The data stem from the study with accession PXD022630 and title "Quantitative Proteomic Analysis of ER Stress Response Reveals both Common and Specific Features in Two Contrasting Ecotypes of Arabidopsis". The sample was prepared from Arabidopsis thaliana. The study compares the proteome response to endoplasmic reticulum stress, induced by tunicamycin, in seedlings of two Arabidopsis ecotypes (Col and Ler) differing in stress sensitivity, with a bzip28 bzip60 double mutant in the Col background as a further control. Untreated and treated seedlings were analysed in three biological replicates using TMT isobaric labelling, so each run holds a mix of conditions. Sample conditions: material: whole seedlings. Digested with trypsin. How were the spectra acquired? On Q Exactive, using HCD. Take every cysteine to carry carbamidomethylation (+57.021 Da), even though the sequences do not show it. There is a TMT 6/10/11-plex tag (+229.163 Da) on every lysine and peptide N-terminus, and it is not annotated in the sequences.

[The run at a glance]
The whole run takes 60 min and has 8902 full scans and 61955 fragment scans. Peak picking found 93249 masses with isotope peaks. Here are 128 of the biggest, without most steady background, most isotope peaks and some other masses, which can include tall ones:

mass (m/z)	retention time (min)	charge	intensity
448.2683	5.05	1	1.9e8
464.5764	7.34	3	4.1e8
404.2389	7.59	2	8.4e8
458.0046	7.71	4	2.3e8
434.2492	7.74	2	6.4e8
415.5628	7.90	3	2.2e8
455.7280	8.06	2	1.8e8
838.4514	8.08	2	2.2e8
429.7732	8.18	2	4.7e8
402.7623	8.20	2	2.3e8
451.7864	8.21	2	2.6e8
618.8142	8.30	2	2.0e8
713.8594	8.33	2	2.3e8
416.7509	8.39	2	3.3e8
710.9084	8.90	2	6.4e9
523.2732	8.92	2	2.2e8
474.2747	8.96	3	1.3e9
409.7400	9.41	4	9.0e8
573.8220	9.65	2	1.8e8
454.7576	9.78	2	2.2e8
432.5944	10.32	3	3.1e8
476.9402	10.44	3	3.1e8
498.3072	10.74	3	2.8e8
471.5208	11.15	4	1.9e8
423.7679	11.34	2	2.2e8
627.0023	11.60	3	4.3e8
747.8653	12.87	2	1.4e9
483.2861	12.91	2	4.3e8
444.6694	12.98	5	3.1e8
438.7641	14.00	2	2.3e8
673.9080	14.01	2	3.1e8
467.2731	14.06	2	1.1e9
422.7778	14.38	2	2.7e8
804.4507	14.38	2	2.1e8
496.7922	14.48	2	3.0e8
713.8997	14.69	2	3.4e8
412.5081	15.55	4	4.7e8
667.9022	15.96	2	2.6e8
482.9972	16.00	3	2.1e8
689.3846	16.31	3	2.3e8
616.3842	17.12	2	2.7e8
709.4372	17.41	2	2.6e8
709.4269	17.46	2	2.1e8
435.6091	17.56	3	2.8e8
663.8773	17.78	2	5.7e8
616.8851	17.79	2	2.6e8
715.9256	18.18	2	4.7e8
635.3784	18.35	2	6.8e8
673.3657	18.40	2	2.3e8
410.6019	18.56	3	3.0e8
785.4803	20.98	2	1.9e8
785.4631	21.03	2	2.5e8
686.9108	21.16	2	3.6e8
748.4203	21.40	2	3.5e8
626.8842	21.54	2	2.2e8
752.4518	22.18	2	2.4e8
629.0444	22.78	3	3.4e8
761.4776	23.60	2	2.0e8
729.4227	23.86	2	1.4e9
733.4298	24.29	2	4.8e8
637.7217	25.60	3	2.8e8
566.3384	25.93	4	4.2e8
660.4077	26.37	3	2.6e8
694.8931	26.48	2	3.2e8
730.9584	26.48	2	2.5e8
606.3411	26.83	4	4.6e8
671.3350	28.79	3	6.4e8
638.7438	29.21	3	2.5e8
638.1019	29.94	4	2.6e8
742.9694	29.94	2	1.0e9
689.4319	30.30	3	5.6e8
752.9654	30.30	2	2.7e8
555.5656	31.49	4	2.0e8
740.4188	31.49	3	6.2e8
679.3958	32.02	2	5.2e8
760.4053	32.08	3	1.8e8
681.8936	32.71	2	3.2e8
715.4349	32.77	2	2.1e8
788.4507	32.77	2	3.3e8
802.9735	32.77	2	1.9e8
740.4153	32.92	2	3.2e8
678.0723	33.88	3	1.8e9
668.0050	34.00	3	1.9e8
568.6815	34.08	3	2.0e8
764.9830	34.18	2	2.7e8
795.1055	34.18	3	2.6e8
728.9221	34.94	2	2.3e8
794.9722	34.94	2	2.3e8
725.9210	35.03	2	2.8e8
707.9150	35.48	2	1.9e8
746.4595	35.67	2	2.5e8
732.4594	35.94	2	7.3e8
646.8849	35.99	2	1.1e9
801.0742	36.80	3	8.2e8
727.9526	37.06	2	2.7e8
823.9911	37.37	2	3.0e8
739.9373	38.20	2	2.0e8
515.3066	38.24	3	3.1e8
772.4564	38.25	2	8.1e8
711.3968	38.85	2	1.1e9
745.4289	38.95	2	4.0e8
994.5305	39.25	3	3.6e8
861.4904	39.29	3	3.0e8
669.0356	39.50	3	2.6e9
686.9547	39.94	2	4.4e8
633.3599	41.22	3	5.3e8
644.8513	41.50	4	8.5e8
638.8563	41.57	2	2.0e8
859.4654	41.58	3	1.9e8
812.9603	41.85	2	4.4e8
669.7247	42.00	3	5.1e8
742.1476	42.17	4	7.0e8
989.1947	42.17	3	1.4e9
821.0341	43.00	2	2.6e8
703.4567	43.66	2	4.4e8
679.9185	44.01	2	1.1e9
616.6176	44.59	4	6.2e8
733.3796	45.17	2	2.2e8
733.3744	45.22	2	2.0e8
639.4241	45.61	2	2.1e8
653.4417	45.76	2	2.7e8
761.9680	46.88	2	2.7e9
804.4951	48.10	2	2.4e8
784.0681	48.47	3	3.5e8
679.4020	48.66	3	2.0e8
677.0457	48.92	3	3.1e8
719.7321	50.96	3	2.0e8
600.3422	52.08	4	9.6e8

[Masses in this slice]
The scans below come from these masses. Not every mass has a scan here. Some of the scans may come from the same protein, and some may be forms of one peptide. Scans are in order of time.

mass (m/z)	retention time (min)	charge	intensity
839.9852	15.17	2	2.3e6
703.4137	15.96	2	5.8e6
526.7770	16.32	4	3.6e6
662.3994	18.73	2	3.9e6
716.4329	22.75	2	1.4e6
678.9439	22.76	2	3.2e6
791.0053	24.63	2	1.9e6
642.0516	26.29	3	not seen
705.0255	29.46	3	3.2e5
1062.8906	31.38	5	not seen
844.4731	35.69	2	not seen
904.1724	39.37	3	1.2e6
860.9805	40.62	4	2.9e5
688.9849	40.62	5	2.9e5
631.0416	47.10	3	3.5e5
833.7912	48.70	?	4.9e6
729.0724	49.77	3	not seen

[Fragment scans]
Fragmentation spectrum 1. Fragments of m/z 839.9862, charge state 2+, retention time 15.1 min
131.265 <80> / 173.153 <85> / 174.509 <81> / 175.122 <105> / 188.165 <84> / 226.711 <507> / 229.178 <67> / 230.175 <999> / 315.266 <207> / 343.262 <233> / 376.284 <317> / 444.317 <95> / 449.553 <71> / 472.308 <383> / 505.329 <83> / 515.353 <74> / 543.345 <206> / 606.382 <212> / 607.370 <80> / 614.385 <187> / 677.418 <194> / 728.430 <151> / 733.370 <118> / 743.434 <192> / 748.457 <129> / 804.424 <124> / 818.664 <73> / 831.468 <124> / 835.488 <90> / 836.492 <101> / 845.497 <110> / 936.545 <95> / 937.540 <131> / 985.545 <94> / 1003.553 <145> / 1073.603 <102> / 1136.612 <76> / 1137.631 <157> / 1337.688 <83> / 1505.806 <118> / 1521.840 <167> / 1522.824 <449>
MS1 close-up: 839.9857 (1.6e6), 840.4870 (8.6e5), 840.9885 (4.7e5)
Annotated peaks: 230.175 cleaved tag | 315.266 a1 | 343.262 b1 | 376.284 y1 | 472.308 b2 | 505.329 y2 | 515.353 a3 | 543.345 b3 | 606.382 y3 | 614.385 b4 | 677.418 y4 | 743.434 b5 | 748.457 y5 | 831.468 p-NH3²⁺ | 835.488 y6 | 936.545 y7 | 1136.612 y9
Sequences that fit:
1. LEAAETSAATEK (prob. 0.99)
Source protein: PPPDE domain-containing protein (AXX17_At3g07000, A0A178VIL3)

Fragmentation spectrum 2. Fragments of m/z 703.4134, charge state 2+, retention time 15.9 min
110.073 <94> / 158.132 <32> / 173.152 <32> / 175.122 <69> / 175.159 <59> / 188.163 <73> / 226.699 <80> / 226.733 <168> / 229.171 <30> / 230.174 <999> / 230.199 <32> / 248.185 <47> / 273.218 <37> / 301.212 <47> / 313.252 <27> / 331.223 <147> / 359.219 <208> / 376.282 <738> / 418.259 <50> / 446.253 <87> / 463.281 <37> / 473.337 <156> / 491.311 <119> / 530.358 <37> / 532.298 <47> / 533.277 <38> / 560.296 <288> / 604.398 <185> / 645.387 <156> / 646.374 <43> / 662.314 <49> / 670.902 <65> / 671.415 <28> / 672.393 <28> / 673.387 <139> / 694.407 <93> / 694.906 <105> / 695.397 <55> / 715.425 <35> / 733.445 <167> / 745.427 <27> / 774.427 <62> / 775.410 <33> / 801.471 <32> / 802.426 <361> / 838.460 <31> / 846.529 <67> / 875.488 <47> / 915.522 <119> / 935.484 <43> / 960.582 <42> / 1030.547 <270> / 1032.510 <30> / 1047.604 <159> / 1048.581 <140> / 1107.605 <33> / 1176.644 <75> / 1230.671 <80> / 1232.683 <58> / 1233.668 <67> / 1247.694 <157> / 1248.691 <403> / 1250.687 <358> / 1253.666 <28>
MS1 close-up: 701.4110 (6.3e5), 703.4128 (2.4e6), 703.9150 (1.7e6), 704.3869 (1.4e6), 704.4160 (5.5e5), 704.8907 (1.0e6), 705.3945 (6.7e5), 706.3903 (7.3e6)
Annotated peaks: 230.174 cleaved tag | 331.223 a1 | 359.219 b1 | 376.282 y1 | 418.259 a2 | 446.253 b2 | 491.311 y2 | 532.298 a3 | 560.296 b3 | 604.398 y3 | 645.387 a4 | 673.387 b4 | 694.407 p-H2O²⁺ | 694.906 p-NH3²⁺ | 695.397 p-NH3²⁺ 13C | 715.425 y4-H2O | 733.445 y4 | 774.427 a5 | 802.426 b5 | 846.529 y5 | 915.522 b6 | 960.582 y6 | 1030.547 b7 | 1047.604 y7
Sequences that fit:
1. ESNIELDK (prob. 0.99)
Source protein: Uncharacterized protein AT4g38370 (F22I13.140, Q9SVE8)

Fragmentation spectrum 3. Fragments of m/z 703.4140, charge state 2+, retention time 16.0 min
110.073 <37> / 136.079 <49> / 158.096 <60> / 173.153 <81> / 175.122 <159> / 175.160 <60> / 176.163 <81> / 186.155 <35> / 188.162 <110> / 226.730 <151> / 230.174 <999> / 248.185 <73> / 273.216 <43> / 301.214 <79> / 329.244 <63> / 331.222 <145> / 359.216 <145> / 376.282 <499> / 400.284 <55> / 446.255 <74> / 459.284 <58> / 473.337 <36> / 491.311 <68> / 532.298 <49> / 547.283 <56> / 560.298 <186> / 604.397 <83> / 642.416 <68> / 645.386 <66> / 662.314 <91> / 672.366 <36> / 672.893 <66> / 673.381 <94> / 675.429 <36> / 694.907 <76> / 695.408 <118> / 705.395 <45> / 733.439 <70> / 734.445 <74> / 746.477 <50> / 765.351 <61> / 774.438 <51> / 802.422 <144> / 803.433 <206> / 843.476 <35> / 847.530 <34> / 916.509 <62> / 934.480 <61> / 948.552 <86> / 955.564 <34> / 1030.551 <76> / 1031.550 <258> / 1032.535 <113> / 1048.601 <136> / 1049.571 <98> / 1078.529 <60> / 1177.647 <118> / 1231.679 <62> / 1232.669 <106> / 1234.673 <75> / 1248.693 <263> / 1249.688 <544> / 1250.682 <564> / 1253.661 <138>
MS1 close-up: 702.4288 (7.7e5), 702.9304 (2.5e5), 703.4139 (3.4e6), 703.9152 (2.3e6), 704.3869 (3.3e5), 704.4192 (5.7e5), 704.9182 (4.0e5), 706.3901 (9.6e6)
The same precursor as scan 2 and at about the same time. Shared peaks include scan 2's b3, b4, b5, b7, y1, y2, y3 and y4.
Annotated peaks: 230.174 cleaved tag | 331.222 a1 | 359.216 b1 | 376.282 y1 | 446.255 b2 | 491.311 y2 | 532.298 a3 | 560.298 b3 | 604.397 y3 | 645.386 a4 | 673.381 b4 | 694.907 p-NH3²⁺ | 695.408 p-NH3²⁺ 13C | 733.439 y4 | 774.438 a5 | 802.422 b5 | 1030.551 b7
Sequences that fit:
1. ESNIELDK (prob. 0.99)
Source protein: Uncharacterized protein AT4g38370 (F22I13.140, Q9SVE8)

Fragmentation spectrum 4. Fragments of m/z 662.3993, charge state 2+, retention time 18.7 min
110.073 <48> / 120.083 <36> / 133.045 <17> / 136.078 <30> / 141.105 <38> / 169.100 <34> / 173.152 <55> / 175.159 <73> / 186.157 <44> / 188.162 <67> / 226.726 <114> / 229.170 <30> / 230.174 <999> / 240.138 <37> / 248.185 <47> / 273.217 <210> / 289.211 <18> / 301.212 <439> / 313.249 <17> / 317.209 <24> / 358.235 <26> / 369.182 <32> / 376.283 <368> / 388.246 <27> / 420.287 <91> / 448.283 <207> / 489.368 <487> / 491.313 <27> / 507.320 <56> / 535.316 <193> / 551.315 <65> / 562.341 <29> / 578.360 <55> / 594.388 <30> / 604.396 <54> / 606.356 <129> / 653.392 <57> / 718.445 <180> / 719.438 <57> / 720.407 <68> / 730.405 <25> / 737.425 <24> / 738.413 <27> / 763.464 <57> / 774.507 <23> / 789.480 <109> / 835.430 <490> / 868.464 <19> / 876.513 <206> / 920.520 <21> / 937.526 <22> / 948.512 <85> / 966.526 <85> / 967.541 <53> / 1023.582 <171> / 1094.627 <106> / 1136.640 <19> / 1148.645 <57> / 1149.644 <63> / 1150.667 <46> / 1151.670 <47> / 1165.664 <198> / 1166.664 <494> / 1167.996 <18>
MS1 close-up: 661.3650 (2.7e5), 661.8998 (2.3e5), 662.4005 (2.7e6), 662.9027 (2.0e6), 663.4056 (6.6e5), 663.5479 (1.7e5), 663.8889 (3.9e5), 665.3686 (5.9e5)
Annotated peaks: 120.083 imm F | 230.174 cleaved tag | 273.217 a1 | 301.212 b1 | 376.283 y1 | 420.287 a2 | 448.283 b2 | 489.368 y2 | 507.320 a3 | 535.316 b3 | 578.360 a4 | 604.396 y3 | 606.356 b4 | 653.392 p-H2O²⁺ | 718.445 y5 | 719.438 y5 13C | 720.407 b6 | 789.480 y6 | 835.430 b7 | 876.513 y7 | 920.520 a8 | 948.512 b8 | 1023.582 y8
Sequences that fit:
1. AFSAGGDLK (prob. 0.99)
Source protein: 3-hydroxyisobutyryl-CoA hydrolase (AN1_LOCUS716, A0A654EI12)

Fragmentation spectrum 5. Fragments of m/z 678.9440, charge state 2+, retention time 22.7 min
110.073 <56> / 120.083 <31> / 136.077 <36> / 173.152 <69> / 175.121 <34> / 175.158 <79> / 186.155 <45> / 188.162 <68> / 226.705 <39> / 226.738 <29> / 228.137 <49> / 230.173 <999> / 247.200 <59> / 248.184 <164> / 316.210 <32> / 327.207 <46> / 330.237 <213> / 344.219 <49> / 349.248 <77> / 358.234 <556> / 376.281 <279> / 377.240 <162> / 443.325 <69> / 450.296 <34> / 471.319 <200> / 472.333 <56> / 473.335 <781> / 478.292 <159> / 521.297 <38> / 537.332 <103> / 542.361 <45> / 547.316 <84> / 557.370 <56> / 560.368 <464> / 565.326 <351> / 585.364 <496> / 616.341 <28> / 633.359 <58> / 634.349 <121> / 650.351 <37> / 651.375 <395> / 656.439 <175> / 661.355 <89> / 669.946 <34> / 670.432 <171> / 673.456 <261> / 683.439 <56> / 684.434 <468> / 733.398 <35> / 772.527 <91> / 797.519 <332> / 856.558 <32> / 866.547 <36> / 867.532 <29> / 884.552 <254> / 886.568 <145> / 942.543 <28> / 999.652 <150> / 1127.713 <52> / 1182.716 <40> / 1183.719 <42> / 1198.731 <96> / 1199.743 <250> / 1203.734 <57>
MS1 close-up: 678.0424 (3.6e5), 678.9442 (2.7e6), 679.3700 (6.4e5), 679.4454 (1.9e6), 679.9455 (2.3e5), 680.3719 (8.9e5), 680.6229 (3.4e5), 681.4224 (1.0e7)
Annotated peaks: 228.137 internal LN | 230.173 cleaved tag | 327.207 internal LNV | 330.237 a1 | 358.234 b1 | 376.281 y1 | 443.325 a2 | 471.319 b2 | 473.335 y2 | 542.361 y3-H2O | 557.370 a3 | 560.368 y3 | 585.364 b3 | 656.439 a4 | 670.432 p-NH3²⁺ | 673.456 y4 | 684.434 b4 | 772.527 y5 | 797.519 b5 | 856.558 a6 | 866.547 b6-H2O | 867.532 b6-NH3 | 884.552 b6 | 886.568 y6 | 999.652 y7
Sequences that fit:
1. QLNVISPK (prob. 0.99)
Source protein: 3-hydroxyisobutyryl-CoA hydrolase (AN1_LOCUS716, A0A654EI12)

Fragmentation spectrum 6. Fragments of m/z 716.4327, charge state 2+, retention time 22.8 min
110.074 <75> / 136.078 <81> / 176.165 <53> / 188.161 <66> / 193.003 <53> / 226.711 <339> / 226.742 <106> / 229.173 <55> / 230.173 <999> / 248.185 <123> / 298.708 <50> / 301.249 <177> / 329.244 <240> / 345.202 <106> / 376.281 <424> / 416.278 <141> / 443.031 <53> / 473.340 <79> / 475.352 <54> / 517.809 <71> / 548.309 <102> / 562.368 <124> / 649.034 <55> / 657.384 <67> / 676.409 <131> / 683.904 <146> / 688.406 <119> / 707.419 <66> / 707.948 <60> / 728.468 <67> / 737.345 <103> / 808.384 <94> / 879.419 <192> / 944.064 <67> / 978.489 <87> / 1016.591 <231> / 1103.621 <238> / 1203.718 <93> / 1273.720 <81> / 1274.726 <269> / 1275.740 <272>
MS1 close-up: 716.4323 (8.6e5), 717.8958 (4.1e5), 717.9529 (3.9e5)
Annotated peaks: 230.173 cleaved tag | 301.249 a1 | 329.244 b1 | 376.281 y1 | 416.278 b2 | 562.368 y2 | 657.384 b5 | 676.409 y3 | 1016.591 y7 | 1103.621 y8
Sequences that fit:
1. VSPGSVNWK (prob. 0.99)
Source protein: Fimbrin-5 (FIM5, Q9FKI0) (or a close relative)

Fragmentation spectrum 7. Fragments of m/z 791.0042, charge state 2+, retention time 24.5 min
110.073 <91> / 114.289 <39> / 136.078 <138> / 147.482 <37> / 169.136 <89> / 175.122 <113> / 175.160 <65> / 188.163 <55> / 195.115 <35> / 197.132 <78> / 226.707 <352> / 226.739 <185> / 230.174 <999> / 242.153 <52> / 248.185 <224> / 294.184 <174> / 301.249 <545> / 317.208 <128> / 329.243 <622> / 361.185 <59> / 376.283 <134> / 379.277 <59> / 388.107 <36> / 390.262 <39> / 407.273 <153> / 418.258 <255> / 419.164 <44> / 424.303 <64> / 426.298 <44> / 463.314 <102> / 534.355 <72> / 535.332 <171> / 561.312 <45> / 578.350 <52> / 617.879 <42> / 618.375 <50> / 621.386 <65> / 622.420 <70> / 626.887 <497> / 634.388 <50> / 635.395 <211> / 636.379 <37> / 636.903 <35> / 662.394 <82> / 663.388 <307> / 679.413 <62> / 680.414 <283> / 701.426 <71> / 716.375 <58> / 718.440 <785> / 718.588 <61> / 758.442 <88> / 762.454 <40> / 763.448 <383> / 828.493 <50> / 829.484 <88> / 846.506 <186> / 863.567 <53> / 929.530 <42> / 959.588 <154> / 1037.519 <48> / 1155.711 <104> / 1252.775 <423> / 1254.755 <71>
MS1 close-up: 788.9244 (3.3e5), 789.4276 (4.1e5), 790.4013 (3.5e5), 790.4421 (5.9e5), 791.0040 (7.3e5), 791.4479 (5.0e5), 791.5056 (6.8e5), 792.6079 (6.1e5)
Annotated peaks: 169.136 internal PV-CO | 195.115 internal PP | 197.132 internal PV | 230.174 cleaved tag | 242.153 internal IQ | 294.184 internal PPV | 301.249 a1 | 329.243 b1 | 376.283 y1 | 407.273 internal PPVI | 426.298 b2 | 463.314 y2 | 534.355 y3 | 535.332 internal PPVIQ | 617.879 y10-H2O²⁺ | 618.375 y10-NH3²⁺ | 621.386 y4 | 622.420 b4 | 626.887 y10²⁺ | 718.440 y5 | 828.493 y6-H2O | 846.506 y6 | 863.567 b6 | 959.588 y7 | 1155.711 y9 | 1252.775 y10
Sequences that fit:
1. VPPVIQPSASK (prob. 0.99)
Source protein: PPPDE domain-containing protein (AXX17_At3g07000, A0A178VIL3)

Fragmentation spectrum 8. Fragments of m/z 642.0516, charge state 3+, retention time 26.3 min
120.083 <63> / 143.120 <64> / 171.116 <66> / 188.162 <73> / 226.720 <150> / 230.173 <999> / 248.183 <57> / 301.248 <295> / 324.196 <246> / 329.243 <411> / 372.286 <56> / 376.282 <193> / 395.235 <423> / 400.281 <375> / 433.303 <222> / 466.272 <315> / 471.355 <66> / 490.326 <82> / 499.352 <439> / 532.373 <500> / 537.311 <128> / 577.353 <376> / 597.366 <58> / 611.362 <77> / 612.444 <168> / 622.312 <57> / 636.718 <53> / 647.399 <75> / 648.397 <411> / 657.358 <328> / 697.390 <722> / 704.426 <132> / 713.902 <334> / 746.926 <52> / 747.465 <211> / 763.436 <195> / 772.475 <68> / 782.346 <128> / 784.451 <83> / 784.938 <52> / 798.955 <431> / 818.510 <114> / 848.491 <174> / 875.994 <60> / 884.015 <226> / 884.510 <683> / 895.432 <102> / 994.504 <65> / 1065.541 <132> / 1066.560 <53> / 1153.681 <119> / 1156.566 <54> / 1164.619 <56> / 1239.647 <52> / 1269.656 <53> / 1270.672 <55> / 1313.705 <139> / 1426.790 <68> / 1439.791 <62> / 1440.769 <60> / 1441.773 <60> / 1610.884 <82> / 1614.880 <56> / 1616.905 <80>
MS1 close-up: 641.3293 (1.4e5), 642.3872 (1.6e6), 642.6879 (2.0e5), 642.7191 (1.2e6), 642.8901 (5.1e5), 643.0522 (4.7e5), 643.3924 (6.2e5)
Annotated peaks: 120.083 imm F | 230.173 cleaved tag | 301.248 a1 | 329.243 b1 | 532.373 y2 | 611.362 y9²⁺ | 1164.619 b9
Sequences that fit:
1. VFVAGANIYGGNKR (prob. 0.60)
2. GICPQVFGLFTVK (prob. 0.05)
More than one sequence is compatible with the scan.
Source protein: O-fucosyltransferase 15 (OFUT15, F4HYR4), if the peptide is right

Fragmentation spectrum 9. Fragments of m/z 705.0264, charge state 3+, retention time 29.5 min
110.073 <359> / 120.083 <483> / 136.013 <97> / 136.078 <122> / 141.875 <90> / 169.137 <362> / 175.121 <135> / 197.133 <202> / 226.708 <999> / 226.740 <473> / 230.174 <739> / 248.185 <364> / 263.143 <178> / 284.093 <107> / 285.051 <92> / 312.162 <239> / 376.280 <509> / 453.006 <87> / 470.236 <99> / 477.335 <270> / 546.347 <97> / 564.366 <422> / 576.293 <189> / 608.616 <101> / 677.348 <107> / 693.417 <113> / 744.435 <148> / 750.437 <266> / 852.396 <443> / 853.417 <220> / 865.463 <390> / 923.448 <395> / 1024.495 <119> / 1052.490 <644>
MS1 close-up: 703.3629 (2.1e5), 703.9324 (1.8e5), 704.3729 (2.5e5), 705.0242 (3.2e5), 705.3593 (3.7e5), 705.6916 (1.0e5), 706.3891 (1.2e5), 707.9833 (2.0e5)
Annotated peaks: 120.083 imm F | 169.137 internal PV-CO | 197.133 internal PV | 230.174 cleaved tag | 312.162 internal PVD | 376.280 y1 | 477.335 y2 | 546.347 y3-H2O | 564.366 y3 | 576.293 b2 | 677.348 a3 | 693.417 y4 | 750.437 y5 | 852.396 b4 | 865.463 y6 | 923.448 b5 | 1024.495 a6 | 1052.490 b6
Sequences that fit:
1. WCEFAEPVDGESTK (prob. 0.99)
Source protein: Beta-ureidopropionase (PYD3, Q8H183)

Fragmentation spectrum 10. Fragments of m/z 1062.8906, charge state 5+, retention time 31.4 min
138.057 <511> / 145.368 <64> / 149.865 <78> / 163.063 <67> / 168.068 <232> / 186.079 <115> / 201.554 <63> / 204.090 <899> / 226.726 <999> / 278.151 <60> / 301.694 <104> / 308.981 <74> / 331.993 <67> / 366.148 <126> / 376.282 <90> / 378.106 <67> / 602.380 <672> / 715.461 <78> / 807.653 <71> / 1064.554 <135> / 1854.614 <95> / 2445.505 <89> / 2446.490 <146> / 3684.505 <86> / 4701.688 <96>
Annotated peaks: -
Sequences that fit: unidentified

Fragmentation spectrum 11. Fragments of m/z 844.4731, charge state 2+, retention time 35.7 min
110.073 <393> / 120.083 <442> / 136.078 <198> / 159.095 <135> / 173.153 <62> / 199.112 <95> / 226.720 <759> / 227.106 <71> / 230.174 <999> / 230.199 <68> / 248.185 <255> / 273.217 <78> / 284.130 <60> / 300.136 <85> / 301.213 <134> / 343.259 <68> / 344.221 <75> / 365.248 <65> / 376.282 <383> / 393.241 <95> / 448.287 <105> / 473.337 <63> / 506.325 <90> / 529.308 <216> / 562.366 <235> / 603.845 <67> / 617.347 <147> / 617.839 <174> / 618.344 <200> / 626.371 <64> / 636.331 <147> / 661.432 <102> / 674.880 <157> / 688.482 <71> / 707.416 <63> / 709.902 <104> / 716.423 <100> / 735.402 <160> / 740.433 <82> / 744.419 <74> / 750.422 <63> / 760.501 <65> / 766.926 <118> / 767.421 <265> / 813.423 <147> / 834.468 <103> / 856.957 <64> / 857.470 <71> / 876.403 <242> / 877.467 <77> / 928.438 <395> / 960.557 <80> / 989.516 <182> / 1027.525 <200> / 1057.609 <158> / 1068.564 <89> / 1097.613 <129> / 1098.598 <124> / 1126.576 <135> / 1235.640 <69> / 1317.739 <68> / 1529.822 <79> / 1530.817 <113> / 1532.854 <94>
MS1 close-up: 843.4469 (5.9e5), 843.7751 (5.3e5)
Annotated peaks: 120.083 imm F | 136.078 imm Y | 159.095 imm W | 230.174 cleaved tag | 273.217 a1 | 301.213 b1 | 376.282 y1 | 448.287 b2 | 562.366 y2 | 661.432 y3 | 760.501 y4 | 813.423 b5 | 928.438 b6 | 1027.525 b7 | 1098.598 a8 | 1126.576 b8
Sequences that fit:
1. AFSYDDVVWK (prob. 0.99)
Source protein: Octanoyltransferase LIP2, mitochondrial (LIP2, Q9SXP7)
Probably co-isolated: NLCDSGIVQPYPPLCDVK (3+), giving 617.347 b3 | 750.422 y4 | 960.557 y6 | 989.516 b7 | 1057.609 y7 | 1317.739 y9

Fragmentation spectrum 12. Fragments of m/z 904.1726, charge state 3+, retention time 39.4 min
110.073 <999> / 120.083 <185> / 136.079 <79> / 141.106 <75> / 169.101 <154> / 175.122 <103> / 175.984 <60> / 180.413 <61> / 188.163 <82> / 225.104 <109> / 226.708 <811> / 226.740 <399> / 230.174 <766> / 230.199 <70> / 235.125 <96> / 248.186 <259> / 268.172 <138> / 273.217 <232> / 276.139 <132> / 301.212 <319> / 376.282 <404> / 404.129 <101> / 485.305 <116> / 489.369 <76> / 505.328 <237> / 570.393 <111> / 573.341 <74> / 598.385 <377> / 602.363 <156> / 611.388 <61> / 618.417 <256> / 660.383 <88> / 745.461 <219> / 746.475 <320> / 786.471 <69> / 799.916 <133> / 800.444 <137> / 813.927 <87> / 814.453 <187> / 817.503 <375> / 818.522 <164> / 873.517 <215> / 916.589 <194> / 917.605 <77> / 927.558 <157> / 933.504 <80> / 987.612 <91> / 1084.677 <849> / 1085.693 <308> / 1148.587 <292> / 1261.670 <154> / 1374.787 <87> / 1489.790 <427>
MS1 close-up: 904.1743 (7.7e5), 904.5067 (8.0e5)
Annotated peaks: 110.073 imm H | 120.083 imm F | 141.106 internal PA-CO | 169.101 internal PA | 230.174 cleaved tag | 235.125 internal HP | 268.172 internal PAV | 273.217 a1 | 276.139 internal FQ | 301.212 b1 | 376.282 y1 | 404.129 internal QCD | 485.305 b3 | 505.328 y2 | 570.393 a4 | 598.385 b4 | 602.363 y9-H2O²⁺ | 618.417 y3 | 660.383 y10-NH3²⁺ | 745.461 b5 | 746.475 y4 | 813.927 b12²⁺ | 817.503 y5 | 873.517 b6 | 916.589 y6 | 917.605 y6 13C | 987.612 y7 | 1084.677 y8 | 1085.693 y8 13C | 1148.587 b8 | 1261.670 b9 | 1489.790 b11
Sequences that fit:
1. APSIFQCDLLDHPAVAQLEK (prob. 0.99)
Source protein: Eukaryotic translation initiation factor 3 subunit M (AT9943_LOCUS19229, A0A7G2F7U5)

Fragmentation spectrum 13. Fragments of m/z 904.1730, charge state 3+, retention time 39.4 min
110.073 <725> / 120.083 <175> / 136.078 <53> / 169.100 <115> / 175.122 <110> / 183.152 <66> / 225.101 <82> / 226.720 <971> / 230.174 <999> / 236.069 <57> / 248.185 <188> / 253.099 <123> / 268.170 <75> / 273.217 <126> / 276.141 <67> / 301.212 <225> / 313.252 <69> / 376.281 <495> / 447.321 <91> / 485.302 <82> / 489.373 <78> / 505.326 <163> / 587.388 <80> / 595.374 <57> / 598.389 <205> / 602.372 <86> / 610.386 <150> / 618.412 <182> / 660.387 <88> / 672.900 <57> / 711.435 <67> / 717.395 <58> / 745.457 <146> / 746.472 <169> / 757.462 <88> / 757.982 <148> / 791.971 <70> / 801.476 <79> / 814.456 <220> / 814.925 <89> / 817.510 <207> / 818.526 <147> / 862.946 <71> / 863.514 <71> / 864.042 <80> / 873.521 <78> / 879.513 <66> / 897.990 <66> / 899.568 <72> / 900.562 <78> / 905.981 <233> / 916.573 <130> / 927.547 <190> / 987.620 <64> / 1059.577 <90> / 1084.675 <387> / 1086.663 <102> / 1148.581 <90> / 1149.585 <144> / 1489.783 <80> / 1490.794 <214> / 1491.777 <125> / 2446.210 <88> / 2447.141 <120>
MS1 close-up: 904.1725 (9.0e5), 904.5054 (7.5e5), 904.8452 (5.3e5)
Same precursor as scan 12 and at about the same time. The peaks in common include scan 12's y1, y2, y3, y4, y5, y6, y7 and y8.
Annotated peaks: 110.073 imm H | 120.083 imm F | 230.174 cleaved tag | 268.170 internal PAV | 273.217 a1 | 301.212 b1 | 376.281 y1 | 485.302 b3 | 505.326 y2 | 598.389 b4 | 602.372 y9-H2O²⁺ | 618.412 y3 | 745.457 b5 | 746.472 y4 | 817.510 y5 | 818.526 y5 13C | 873.521 b6 | 916.573 y6 | 987.620 y7 | 1084.675 y8 | 1148.581 b8 | 1489.783 b11
Sequences that fit:
1. APSIFQCDLLDHPAVAQLEK (prob. 0.99)
Source protein: Eukaryotic translation initiation factor 3 subunit M (AT9943_LOCUS19229, A0A7G2F7U5)
Probably co-isolated: LTESPGLINSSPYEDGWM[+15.9949]IK (3+), giving 489.373 y2 | 660.387 b4 | 814.456 b6 | 879.513 y5 | 927.547 b7

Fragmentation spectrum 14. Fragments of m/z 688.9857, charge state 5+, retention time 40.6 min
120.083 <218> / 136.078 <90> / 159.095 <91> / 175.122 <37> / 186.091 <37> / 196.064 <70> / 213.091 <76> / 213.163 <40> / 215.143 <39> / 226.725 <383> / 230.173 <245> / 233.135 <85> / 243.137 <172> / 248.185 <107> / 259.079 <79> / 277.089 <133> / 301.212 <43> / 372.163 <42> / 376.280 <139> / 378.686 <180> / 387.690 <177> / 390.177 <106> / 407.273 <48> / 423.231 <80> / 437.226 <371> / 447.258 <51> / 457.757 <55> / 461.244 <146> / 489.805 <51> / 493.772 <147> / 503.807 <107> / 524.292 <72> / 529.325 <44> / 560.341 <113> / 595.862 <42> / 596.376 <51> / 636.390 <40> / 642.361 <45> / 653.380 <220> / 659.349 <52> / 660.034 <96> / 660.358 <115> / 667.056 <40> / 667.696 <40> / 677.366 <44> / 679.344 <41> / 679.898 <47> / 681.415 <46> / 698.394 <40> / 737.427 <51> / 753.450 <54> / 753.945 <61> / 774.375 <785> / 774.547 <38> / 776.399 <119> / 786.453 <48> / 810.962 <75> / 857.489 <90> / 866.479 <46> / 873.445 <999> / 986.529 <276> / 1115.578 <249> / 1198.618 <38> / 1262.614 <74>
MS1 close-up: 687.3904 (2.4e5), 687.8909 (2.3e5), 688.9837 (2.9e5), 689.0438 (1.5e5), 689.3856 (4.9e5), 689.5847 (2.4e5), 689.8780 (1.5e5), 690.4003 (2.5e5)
Annotated peaks: 120.083 imm F | 175.122 y1 | 230.173 cleaved tag | 447.258 b7²⁺ | 503.807 b8²⁺ | 529.325 b3 | 560.341 b9²⁺ | 595.862 b10²⁺ | 636.390 y10²⁺ | 653.380 b11²⁺ | 679.898 y11²⁺ | 737.427 b13-H2O²⁺ | 753.450 y12²⁺ | 753.945 y12²⁺ 13C | 810.962 y13²⁺ | 857.489 y8 | 866.479 y14-H2O²⁺
Sequences that fit:
1. LDAHLGGLLADVSAEEDFSGKPGQSTVLR (prob. 0.90)
Source protein: Leucine aminopeptidase 3, chloroplastic (LAP3, Q8RX72)

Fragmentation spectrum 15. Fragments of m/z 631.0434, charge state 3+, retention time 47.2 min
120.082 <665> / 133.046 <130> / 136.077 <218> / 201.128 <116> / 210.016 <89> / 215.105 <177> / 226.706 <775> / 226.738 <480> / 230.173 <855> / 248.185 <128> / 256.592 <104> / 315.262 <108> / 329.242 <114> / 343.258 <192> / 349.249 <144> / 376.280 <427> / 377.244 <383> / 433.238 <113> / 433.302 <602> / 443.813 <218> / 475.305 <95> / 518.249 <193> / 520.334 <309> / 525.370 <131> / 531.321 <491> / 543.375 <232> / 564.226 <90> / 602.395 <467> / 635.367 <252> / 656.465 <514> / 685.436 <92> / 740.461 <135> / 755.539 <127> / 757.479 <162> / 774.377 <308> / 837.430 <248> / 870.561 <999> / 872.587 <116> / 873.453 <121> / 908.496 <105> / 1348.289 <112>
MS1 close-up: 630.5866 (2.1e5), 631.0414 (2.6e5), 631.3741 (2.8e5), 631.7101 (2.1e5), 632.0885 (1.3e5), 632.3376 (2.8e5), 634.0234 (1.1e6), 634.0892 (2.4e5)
Annotated peaks: 230.173 cleaved tag | 315.262 a1 | 343.258 b1 | 376.280 y1 | 433.302 y2 | 520.334 y3 | 525.370 b3-H2O | 543.375 b3 | 635.367 y4 | 656.465 b4 | 755.539 b5 | 837.430 y6 | 870.561 b6
Sequences that fit:
1. LLSLVDLASDDSGK (prob. 0.99)
Source protein: Eukaryotic translation initiation factor 3 subunit M (AT9943_LOCUS19229, A0A7G2F7U5)

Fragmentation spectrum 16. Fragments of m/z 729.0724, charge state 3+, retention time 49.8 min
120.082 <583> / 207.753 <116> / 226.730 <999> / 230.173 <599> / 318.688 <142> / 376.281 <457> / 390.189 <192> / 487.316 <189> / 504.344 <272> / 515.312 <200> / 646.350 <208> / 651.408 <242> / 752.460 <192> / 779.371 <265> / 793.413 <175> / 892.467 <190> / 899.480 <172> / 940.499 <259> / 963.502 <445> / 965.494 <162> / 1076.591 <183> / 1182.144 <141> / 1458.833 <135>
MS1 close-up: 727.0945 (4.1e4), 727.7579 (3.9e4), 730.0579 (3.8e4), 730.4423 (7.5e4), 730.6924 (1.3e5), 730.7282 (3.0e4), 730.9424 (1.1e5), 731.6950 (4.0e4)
Annotated peaks: 120.082 imm F | 230.173 cleaved tag | 376.281 y1 | 487.316 y2-NH3 | 504.344 y2 | 651.408 y3 | 752.460 y4 | 779.371 b4 | 892.467 b5 | 963.502 b6 | 1076.591 b7
Sequences that fit:
1. LM[+15.9949]ECLAILEDTFQK (prob. 0.99)
Source protein: Glutathione S-transferase (AXX17_At1g27570, A0A178WNH0)

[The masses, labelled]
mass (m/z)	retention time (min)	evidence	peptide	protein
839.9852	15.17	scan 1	LEAAETSAATEK	PPPDE domain-containing protein (A0A178VIL3)
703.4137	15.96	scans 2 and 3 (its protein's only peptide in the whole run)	ESNIELDK	F22I13.140 (rests on one peptide)
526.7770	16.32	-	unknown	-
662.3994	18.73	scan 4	AFSAGGDLK	3-hydroxyisobutyryl-CoA hydrolase (A0A654EI12)
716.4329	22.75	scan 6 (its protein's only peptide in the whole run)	VSPGSVNWK	FIM5 (or a close relative) (rests on one peptide)
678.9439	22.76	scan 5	QLNVISPK	3-hydroxyisobutyryl-CoA hydrolase (A0A654EI12)
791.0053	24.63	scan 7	VPPVIQPSASK	PPPDE domain-containing protein (A0A178VIL3)
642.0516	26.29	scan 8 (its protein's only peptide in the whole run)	VFVAGANIYGGNKR (uncertain)	OFUT15, if the peptide is right (rests on one peptide)
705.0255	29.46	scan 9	WCEFAEPVDGESTK	PYD3
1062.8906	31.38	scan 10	unknown	-
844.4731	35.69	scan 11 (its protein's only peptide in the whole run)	AFSYDDVVWK	LIP2 (rests on one peptide)
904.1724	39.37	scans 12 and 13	APSIFQCDLLDHPAVAQLEK	Eukaryotic translation initiation factor 3 subunit M (A0A7G2F7U5)
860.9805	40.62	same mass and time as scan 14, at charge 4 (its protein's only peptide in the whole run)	LDAHLGGLLADVSAEEDFSGKPGQSTVLR	LAP3 (rests on one peptide)
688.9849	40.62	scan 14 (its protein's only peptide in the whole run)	LDAHLGGLLADVSAEEDFSGKPGQSTVLR	LAP3 (rests on one peptide)
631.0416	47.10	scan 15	LLSLVDLASDDSGK	Eukaryotic translation initiation factor 3 subunit M (A0A7G2F7U5)
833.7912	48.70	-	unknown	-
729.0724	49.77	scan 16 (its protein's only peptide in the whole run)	LM[+15.9949]ECLAILEDTFQK	Glutathione S-transferase (A0A178WNH0) (rests on one peptide)

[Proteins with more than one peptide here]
- Scans 1 and 7: 2 peptides of PPPDE domain-containing protein (AXX17_At3g07000, A0A178VIL3). These scans cover residues 187-209 of its 265 residues.
- Scans 4 and 5: 2 peptides of 3-hydroxyisobutyryl-CoA hydrolase (AN1_LOCUS716, A0A654EI12). These scans cover residues 31-38 and 67-75 of its 387 residues.
- Scans 12, 13 and 15: 2 peptides of Eukaryotic translation initiation factor 3 subunit M (AT9943_LOCUS19229, A0A7G2F7U5). These scans cover residues 243-262 and 311-324 of its 919 residues.